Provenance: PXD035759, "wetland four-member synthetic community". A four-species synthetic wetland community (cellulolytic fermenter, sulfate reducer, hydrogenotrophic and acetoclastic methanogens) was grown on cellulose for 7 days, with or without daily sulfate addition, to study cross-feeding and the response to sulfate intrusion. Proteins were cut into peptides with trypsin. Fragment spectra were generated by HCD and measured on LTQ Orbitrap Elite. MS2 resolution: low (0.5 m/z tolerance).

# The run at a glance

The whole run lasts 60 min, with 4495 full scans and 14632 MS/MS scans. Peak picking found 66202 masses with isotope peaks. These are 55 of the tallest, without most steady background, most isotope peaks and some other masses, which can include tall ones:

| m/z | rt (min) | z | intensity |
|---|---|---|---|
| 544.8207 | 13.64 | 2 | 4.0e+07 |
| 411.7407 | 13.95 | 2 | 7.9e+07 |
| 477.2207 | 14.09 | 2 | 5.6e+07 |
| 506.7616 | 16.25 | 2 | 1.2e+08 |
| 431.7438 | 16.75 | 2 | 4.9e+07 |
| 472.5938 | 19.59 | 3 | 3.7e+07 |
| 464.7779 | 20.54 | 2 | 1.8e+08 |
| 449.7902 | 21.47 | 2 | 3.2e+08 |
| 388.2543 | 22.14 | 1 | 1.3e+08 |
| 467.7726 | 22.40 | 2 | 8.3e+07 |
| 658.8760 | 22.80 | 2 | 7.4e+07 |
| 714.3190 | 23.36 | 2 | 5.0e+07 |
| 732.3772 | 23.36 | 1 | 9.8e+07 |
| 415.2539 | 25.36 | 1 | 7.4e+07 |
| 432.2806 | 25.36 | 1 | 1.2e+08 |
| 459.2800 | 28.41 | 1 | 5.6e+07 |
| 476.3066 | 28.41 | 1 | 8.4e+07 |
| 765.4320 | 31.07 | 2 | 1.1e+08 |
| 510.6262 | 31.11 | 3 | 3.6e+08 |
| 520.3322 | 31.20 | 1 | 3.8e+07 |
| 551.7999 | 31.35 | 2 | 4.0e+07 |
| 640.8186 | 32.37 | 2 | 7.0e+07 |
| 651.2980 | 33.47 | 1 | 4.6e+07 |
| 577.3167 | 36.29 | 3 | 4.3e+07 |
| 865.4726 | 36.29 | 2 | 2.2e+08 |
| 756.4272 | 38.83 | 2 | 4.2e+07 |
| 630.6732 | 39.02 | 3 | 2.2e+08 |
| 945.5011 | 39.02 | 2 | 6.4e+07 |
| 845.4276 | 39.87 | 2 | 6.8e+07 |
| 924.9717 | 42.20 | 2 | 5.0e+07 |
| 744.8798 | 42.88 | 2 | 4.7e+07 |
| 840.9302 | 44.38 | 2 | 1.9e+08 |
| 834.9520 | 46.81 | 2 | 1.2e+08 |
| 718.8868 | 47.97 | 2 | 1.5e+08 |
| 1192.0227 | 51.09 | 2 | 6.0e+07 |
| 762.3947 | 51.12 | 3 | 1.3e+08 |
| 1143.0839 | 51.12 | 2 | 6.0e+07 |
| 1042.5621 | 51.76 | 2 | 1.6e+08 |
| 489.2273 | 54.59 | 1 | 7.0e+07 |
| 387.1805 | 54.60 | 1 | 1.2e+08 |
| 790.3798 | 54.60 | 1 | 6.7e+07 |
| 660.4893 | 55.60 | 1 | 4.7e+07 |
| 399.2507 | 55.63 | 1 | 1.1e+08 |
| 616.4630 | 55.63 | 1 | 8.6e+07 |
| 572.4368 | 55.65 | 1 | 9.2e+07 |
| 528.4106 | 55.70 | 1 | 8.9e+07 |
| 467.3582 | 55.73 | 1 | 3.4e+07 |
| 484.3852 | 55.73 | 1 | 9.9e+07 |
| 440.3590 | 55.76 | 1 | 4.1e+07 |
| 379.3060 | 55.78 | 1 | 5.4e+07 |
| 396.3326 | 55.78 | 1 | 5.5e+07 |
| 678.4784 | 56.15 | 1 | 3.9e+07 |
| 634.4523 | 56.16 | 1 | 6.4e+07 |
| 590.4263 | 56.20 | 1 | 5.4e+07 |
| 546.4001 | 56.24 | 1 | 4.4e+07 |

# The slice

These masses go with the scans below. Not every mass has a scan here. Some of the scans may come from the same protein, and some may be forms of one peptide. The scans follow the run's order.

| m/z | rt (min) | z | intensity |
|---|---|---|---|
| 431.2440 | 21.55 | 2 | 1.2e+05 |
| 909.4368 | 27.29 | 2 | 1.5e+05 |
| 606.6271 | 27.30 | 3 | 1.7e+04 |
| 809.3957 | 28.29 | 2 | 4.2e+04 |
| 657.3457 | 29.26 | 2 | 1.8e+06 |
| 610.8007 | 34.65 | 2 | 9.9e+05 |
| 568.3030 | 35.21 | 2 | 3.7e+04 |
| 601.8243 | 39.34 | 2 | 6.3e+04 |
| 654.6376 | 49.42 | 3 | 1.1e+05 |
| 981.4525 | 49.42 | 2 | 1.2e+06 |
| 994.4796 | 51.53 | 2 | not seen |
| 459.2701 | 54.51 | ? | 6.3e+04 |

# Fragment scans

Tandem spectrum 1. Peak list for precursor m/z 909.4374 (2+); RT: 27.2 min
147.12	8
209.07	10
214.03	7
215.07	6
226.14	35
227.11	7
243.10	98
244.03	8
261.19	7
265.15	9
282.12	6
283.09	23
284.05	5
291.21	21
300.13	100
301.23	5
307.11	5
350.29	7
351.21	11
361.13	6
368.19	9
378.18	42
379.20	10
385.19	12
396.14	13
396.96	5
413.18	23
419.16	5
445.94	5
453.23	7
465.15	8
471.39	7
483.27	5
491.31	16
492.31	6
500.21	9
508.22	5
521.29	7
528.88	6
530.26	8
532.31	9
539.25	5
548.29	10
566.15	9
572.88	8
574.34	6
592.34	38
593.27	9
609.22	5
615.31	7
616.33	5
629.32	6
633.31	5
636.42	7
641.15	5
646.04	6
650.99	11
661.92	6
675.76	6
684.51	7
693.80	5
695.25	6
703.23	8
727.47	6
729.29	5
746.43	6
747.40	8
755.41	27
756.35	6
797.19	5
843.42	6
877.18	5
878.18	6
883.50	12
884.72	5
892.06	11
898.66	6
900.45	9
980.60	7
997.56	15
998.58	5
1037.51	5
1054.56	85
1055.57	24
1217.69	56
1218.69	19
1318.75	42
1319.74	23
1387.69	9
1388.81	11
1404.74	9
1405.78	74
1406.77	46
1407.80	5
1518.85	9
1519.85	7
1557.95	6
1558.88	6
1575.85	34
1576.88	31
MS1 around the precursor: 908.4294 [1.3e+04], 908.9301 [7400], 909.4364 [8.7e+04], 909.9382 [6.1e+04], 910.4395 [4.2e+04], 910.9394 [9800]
Fragment ions: y1 147.12, y3 291.21, y4 378.18, y5 491.31, y6 592.34, y7 755.41, y8 883.50, y9 997.56, y10 1054.56, y11 1217.69, y12 1318.75, y13 1405.78, y14 1518.85, y15 1575.85, b2 243.10, b3 300.13, b4 413.18, b5 500.21, y4-NH3 361.13, y6-H2O 574.34, y9-NH3 980.60, y10-NH3 1037.51, y12-H2O++ 650.99, y13-H2O 1387.69, b2-NH3 226.14, b3-H2O 282.12, b3-NH3 283.09, b4-NH3 396.14, b5-NH3 483.27, b7-H2O 746.43, b7-NH3 747.40, a4 385.19, precursor-H2O++ 900.45, y4 isotope 379.20, y5 isotope 492.31, y6 isotope 593.27, y7 isotope 756.35, y9 isotope 998.58, y10 isotope 1055.57, y11 isotope 1218.69, y12 isotope 1319.74, y13 isotope 1406.77, y14 isotope 1519.85, y15 isotope 1576.88
Sequence: NQGLSTYGNQYTLSGSK - confident, 99%

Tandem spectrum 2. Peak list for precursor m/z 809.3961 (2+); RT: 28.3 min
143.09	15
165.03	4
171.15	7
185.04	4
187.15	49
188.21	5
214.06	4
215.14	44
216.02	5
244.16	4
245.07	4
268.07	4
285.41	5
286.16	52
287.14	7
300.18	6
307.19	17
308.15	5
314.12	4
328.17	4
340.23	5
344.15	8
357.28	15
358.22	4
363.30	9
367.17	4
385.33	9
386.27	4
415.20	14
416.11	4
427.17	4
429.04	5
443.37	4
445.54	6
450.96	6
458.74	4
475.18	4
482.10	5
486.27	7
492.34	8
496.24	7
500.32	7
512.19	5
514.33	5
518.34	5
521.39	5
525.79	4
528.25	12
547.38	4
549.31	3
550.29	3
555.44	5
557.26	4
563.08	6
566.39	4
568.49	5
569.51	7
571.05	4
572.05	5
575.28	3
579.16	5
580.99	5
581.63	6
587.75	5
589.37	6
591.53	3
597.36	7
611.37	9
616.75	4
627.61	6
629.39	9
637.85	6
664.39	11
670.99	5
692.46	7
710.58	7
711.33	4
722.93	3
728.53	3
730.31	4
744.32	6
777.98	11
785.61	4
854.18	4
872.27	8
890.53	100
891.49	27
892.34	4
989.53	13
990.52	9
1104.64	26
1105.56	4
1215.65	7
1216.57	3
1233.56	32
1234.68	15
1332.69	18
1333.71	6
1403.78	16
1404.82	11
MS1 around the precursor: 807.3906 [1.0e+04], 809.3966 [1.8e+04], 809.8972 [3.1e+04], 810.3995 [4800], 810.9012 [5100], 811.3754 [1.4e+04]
Fragment ions: y3 363.30, y4 492.34, y6 664.39, y8 890.53, y9 989.53, y10 1104.64, y11 1233.56, y12 1332.69, y13 1403.78, b2 215.14, b3 286.16, b4 385.33, b5 514.33, b6 629.39, b7 728.53, y11-H2O 1215.65, b6-H2O 611.37, a2 187.15, a4 357.28, y8 isotope 891.49, y9 isotope 990.52, y10 isotope 1105.56, y11 isotope 1234.68, y12 isotope 1333.71, y13 isotope 1404.82
Sequence: TLAVEN(deam)VPETAESEK - confident, 99%

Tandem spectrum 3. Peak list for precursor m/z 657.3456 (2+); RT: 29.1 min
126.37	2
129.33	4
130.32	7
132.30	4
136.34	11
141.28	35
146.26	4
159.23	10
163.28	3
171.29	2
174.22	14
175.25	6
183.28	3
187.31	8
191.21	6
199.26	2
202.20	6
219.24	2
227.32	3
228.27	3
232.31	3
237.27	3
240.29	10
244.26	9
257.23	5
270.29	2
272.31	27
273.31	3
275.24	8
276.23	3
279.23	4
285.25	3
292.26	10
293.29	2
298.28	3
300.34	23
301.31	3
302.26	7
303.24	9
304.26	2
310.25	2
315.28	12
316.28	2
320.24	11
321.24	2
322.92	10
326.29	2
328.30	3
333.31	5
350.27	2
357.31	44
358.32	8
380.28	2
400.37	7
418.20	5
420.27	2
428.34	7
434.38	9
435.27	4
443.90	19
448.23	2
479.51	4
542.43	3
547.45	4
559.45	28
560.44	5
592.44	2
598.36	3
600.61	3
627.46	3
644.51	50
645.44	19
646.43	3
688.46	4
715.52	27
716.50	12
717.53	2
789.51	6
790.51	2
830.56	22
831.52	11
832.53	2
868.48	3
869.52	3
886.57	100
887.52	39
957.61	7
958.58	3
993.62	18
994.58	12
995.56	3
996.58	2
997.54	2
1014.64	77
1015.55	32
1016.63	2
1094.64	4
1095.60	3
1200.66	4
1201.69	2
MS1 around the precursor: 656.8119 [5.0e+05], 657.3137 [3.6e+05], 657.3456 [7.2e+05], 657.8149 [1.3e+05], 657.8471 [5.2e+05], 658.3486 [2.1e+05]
Fragment ions: y1 175.25, y2 276.23, y5 559.45, y6 688.46, y7 789.51, y8 886.57, y8++ 443.90, y9 957.61, y10 1014.64, y11 1200.66, b2 300.34, b3 357.31, b4 428.34, y5-NH3 542.43, y8-H2O 868.48, a2 272.31, a4 400.37, Imm-W 159.23, y5 isotope 560.44, y7 isotope 790.51, y8 isotope 887.52, y9 isotope 958.58, y10 isotope 1015.55, y11 isotope 1201.69
Sequence: IWGAPTEPSVTR - confident, 99%

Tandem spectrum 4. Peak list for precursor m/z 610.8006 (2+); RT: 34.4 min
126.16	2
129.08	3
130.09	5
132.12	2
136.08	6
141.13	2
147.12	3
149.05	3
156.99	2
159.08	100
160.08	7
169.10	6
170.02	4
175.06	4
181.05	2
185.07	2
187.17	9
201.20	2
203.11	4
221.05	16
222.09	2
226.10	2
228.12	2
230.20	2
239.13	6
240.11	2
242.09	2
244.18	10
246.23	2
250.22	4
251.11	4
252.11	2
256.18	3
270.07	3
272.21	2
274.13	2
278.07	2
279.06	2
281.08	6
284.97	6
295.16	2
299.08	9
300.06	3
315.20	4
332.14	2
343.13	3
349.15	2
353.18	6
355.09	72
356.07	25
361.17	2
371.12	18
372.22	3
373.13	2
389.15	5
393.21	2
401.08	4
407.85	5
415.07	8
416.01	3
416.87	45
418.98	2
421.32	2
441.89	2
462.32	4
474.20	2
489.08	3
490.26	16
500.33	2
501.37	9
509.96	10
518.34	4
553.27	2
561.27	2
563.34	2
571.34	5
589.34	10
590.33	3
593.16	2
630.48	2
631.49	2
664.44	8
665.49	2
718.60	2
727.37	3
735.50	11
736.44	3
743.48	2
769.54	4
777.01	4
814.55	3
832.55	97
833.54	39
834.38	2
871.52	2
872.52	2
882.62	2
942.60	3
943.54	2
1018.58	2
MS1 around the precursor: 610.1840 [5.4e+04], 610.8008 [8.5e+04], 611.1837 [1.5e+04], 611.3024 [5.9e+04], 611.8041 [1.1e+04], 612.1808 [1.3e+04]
Fragment ions: y1 147.12, y2 244.18, y3 315.20, y4 462.32, y5 563.34, y6 664.44, y7 735.50, y8 832.55, y8++ 416.87, y9++ 509.96, b2 203.11, b3 389.15, y8-H2O 814.55, b2-H2O 185.07, b3-H2O 371.12, a2 175.06, a3 361.17, Imm-W 159.08, b3-H2O isotope 372.22, y6 isotope 665.49, y7 isotope 736.44, y8 isotope 833.54
Sequence: DSWPATTFAPK - confident, 99%

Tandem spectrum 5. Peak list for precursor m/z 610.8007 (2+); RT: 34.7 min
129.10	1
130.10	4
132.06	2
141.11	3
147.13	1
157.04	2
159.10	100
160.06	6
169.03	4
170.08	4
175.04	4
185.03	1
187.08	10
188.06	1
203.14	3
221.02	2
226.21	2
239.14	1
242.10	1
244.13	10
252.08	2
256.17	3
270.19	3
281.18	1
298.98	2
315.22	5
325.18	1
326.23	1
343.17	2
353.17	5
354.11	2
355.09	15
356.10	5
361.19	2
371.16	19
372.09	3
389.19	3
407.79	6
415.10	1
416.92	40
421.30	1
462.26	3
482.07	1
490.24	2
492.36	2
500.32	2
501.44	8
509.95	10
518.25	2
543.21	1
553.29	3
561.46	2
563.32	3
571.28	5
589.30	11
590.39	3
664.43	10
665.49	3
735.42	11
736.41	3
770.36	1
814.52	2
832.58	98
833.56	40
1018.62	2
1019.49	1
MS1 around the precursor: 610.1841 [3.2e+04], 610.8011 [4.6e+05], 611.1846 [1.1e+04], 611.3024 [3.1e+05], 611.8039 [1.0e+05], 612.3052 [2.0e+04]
The same precursor as scan 4 and at about the same time. Recurring here: scan 4's y3, y4, y5, y6, y7, y8, y8++ and y9++.
Fragment ions: y1 147.13, y2 244.13, y3 315.22, y4 462.26, y5 563.32, y6 664.43, y7 735.42, y8 832.58, y8++ 416.92, y9 1018.62, y9++ 509.95, y10++ 553.29, b2 203.14, b3 389.19, y1-NH3 130.10, y8-H2O++ 407.79, b3-H2O 371.16, a2 175.04, Imm-W 159.10, b3-H2O isotope 372.09, y6 isotope 665.49, y7 isotope 736.41, y8 isotope 833.56, y9 isotope 1019.49
Sequence: DSWPATTFAPK - confident, 99%

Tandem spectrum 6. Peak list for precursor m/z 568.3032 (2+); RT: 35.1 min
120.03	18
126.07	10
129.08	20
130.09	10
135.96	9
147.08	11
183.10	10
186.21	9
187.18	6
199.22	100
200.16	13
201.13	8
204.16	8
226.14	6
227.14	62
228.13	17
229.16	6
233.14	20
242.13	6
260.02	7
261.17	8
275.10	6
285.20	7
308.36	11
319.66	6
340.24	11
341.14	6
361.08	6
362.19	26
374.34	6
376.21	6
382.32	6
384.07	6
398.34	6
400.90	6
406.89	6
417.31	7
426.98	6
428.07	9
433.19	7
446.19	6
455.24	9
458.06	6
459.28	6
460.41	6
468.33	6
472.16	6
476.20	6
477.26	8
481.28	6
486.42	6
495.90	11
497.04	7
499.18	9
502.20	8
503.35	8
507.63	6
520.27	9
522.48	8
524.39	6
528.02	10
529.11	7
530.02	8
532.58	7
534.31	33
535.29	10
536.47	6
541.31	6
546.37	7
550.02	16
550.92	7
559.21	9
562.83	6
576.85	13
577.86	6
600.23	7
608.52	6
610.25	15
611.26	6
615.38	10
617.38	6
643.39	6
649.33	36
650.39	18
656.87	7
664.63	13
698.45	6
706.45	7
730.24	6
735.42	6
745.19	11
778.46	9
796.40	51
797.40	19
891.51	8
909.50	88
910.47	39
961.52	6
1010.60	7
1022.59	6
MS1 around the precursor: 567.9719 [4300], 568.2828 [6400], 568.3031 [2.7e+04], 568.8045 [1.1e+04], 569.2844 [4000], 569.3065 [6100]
Fragment ions: y1 147.08, y2 204.16, y3 275.10, y4 362.19, y5 477.26, y6 534.31, y7 649.33, y8 796.40, y9 909.50, y9++ 455.24, y10 1022.59, b2 227.14, b3 340.24, y1-H2O 129.08, y2-H2O 186.21, y9-H2O 891.51, a2 199.22, a10 961.52, precursor-H2O++ 559.21, Imm-F 120.03, y6 isotope 535.29, y7 isotope 650.39, y8 isotope 797.40, y9 isotope 910.47
Sequence: LILFDGN(deam)SAGK - fairly confident, 95%

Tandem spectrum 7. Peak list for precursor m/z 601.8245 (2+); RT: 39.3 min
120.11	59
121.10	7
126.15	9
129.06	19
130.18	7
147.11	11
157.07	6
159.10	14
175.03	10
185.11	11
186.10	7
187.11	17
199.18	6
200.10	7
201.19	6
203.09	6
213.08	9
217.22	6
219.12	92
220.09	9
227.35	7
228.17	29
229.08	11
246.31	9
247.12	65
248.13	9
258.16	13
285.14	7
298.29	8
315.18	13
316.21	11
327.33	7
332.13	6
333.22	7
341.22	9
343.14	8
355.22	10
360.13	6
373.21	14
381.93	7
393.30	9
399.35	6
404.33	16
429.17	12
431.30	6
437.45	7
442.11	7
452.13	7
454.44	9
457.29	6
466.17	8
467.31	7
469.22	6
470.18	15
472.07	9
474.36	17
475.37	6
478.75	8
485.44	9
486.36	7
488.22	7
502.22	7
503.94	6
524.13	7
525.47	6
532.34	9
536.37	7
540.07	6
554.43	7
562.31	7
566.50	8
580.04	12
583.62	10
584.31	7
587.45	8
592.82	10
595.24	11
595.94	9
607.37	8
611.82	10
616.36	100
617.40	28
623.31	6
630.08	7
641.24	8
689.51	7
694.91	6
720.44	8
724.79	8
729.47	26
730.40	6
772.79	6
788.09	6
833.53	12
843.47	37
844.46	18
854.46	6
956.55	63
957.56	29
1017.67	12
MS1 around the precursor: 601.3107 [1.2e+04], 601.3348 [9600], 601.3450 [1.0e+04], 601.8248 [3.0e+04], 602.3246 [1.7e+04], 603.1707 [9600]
Fragment ions: y1 147.11, y3 333.22, y4 404.33, y6 616.36, y7 729.47, y8 843.47, y9 956.55, b2 247.12, b4 474.36, b5 587.45, y1-H2O 129.06, y3-H2O 315.18, b4-NH3 457.29, a2 219.12, precursor-H2O++ 592.82, b4 isotope 475.37, y6 isotope 617.40, y7 isotope 730.40, y8 isotope 844.46, y9 isotope 957.56
Sequence: FVINIPDAADK - fairly confident, 95%

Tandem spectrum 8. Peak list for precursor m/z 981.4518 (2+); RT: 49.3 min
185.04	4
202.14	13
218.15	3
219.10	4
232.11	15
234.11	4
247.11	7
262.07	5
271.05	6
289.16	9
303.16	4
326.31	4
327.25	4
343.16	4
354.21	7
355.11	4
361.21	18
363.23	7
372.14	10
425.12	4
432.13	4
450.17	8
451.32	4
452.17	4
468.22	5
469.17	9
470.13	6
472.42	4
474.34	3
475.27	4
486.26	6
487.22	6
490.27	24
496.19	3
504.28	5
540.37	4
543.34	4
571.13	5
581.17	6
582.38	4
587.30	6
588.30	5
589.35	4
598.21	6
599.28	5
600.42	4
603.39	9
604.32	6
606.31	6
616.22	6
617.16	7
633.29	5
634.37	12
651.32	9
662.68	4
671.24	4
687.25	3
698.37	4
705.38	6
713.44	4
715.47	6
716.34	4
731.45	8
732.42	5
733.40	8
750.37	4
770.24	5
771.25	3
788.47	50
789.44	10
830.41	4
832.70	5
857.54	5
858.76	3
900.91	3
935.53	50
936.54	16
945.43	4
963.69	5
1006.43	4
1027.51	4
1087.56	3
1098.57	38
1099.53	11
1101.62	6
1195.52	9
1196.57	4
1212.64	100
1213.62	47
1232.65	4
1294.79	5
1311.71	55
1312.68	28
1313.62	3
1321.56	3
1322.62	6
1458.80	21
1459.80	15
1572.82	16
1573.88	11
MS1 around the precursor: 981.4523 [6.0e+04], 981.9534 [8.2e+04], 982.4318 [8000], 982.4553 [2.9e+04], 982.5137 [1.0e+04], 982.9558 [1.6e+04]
Fragment ions: y2 232.11, y3 361.21, y4 490.27, y5 603.39, y6 731.45, y7 788.47, y8 935.53, y9 1098.57, y10 1212.64, y11 1311.71, y12 1458.80, y13 1572.82, b2 202.14, b3 289.16, b5 504.28, b6 651.32, b7 750.37, b9 1027.51, y3-H2O 343.16, y6-H2O 713.44, y10-NH3 1195.52, b2-NH3 185.04, b4-H2O 372.14, b5-H2O 486.26, b5-NH3 487.22, b6-H2O 633.29, b6-NH3 634.37, b7-NH3 733.40, y7 isotope 789.44, y8 isotope 936.54, y9 isotope 1099.53, y10-NH3 isotope 1196.57, y10 isotope 1213.62, y11 isotope 1312.68, y12 isotope 1459.80, y13 isotope 1573.88
Sequence: SNSTNFVNYFGQIEEGR - confident, 99%

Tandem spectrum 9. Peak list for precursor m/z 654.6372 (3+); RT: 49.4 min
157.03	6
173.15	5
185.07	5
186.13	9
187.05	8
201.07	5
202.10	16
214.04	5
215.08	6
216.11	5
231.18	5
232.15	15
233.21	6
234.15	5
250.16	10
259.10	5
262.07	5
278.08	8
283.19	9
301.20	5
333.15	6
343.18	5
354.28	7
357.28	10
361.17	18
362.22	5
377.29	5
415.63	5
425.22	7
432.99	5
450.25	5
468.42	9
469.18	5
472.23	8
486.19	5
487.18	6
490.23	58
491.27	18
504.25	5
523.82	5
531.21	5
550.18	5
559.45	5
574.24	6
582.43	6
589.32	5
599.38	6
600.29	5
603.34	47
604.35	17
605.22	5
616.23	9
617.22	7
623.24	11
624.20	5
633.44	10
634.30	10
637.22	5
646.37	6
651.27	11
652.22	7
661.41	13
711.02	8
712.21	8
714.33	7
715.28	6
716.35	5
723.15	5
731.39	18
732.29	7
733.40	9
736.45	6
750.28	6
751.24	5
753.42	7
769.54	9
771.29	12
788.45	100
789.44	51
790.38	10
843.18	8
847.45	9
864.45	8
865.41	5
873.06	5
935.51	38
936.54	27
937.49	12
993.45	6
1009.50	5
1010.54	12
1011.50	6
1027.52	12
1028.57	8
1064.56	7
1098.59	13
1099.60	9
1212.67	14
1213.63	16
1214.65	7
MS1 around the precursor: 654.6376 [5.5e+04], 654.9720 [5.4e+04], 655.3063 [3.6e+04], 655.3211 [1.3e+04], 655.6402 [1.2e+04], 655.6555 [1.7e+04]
The same neutral mass as scan 8, in a different charge state and at about the same time. Recurring here: that scan's y3, y4, y5, y6, y7, y8, y9 and y10.
Fragment ions: y2 232.15, y3 361.17, y4 490.23, y5 603.34, y6 731.39, y7 788.45, y8 935.51, y8++ 468.42, y9 1098.59, y10 1212.67, b2 202.10, b5 504.25, b6 651.27, b7 750.28, b8 864.45, b9 1027.52, b11++ 616.23, y3-H2O 343.18, y4-H2O 472.23, y6-NH3 714.33, y7-NH3 771.29, b2-NH3 185.07, b5-H2O 486.19, b5-NH3 487.18, b6-NH3 634.30, b7-NH3 733.40, b9-H2O 1009.50, y4 isotope 491.27, y5 isotope 604.35, y7 isotope 789.44, b8 isotope 865.41, y8 isotope 936.54, b9 isotope 1028.57, y9 isotope 1099.60
Sequence: SNSTNFVNYFGQIEEGR - confident, 99%

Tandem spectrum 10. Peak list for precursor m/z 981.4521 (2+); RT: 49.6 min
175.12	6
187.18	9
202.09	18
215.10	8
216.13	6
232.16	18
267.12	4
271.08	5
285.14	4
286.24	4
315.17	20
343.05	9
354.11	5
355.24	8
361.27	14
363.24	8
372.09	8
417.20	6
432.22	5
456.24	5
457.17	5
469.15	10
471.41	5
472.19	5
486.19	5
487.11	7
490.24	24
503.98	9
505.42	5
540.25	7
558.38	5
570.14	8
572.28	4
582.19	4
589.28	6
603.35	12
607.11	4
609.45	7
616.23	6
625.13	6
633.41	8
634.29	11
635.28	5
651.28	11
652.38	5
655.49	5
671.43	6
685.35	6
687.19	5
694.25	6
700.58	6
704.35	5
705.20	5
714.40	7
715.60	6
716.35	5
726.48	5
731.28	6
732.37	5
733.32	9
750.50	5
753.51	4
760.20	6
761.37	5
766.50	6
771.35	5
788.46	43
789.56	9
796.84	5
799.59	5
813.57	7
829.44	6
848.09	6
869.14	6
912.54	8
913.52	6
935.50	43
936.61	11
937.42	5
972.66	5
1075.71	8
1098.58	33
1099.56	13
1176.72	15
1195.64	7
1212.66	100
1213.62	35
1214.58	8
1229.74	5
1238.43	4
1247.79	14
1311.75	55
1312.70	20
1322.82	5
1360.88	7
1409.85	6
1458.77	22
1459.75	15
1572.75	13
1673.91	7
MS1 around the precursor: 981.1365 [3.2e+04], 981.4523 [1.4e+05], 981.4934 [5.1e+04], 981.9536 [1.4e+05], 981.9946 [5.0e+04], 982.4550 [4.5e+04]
Same neutral mass as scan 9, at another charge and at about the same time. Shared peaks include scan 9's y3, y4, y5, y6, y7, y8, y9 and y10.
Fragment ions: y1 175.12, y2 232.16, y3 361.27, y4 490.24, y5 603.35, y6 731.28, y7 788.46, y8 935.50, y9 1098.58, y10 1212.66, y11 1311.75, y12 1458.77, y13 1572.75, y14 1673.91, b2 202.09, b6 651.28, b7 750.50, y2-NH3 215.10, y4-H2O 472.19, y6-NH3 714.40, y7-NH3 771.35, y10-NH3 1195.64, b3-H2O 271.08, b4-H2O 372.09, b5-H2O 486.19, b6-H2O 633.41, b6-NH3 634.29, b7-NH3 733.32, b6-NH3 isotope 635.28, b6 isotope 652.38, y7 isotope 789.56, y8 isotope 936.61, y9 isotope 1099.56, y10 isotope 1213.62, y11 isotope 1312.70, y12 isotope 1459.75
Sequence: SNSTNFVNYFGQIEEGR - confident, 99%

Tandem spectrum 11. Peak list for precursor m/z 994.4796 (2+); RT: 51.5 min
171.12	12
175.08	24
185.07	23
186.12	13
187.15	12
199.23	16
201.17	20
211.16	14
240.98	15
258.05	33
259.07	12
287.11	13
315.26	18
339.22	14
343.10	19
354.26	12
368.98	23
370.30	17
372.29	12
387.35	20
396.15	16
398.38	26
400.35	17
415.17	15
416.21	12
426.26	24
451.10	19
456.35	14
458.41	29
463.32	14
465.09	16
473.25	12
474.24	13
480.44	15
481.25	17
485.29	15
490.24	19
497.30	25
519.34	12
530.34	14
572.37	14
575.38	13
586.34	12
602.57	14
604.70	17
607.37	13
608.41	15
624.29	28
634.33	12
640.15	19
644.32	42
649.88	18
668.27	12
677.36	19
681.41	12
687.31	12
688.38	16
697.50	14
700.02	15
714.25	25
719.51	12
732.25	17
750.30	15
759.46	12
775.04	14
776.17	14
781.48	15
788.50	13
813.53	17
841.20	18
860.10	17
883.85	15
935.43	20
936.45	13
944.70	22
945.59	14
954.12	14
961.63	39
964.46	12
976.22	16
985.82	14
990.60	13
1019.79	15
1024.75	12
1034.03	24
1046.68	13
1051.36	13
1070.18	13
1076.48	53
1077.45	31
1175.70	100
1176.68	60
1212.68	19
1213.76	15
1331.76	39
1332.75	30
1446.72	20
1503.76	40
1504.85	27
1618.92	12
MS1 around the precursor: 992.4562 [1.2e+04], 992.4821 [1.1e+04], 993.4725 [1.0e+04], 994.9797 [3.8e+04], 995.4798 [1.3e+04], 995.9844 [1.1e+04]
Fragment ions: y1 175.08, y3 387.35, y4 458.41, y5 644.32, y6 759.46, y8 961.63, y9 1076.48, y10 1175.70, y12 1331.76, y13 1446.72, y14 1503.76, b3 258.05, b5 485.29, b8 714.25, b9 813.53, y3-NH3 370.30, b7-NH3 640.15, precursor-H2O++ 985.82, y9 isotope 1077.45, y10 isotope 1176.68, y12 isotope 1332.75, y14 isotope 1504.85
Sequence: AADLNGDGVVDAMDWAVLR - confident, 98%

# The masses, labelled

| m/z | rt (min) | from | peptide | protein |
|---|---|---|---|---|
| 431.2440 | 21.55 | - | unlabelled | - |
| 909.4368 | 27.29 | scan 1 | NQGLSTYGNQYTLSGSK | cellulase (B8I0S8) |
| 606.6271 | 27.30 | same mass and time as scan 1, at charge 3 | NQGLSTYGNQYTLSGSK | cellulase (B8I0S8) |
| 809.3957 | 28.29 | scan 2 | TLAVEN(deam)VPETAESEK | Basic membrane lipoprotein (B8I1G2) |
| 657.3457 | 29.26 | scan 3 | IWGAPTEPSVTR | cellulase (B8I0S8) |
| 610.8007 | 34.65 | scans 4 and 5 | DSWPATTFAPK | cellulase (B8I0S8) |
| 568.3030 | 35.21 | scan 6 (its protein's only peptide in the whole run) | LILFDGN(deam)SAGK | DUF4825 domain-containing protein (B8I5Z9) (rests on one peptide) |
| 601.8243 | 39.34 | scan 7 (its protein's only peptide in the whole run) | FVINIPDAADK | DUF4139 domain-containing protein (F4C013) (rests on one peptide) |
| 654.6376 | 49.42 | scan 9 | SNSTNFVNYFGQIEEGR | Basic membrane lipoprotein (B8I1G2) |
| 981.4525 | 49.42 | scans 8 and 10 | SNSTNFVNYFGQIEEGR | Basic membrane lipoprotein (B8I1G2) |
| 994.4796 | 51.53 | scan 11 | AADLNGDGVVDAMDWAVLR | cellulase (B8I0S8) |
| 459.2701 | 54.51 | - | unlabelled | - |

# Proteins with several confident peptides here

- Scans 1, 3, 4, 5 and 11: 4 peptides of cellulase (Ccel_1298, B8I0S8). These scans cover residues 309-319, 326-342, 405-416 and 449-467 of its 477 residues.
- Scans 2, 8, 9 and 10: 2 peptides of Basic membrane lipoprotein (Ccel_1406, B8I1G2). These scans cover residues 91-105 and 149-165 of its 386 residues.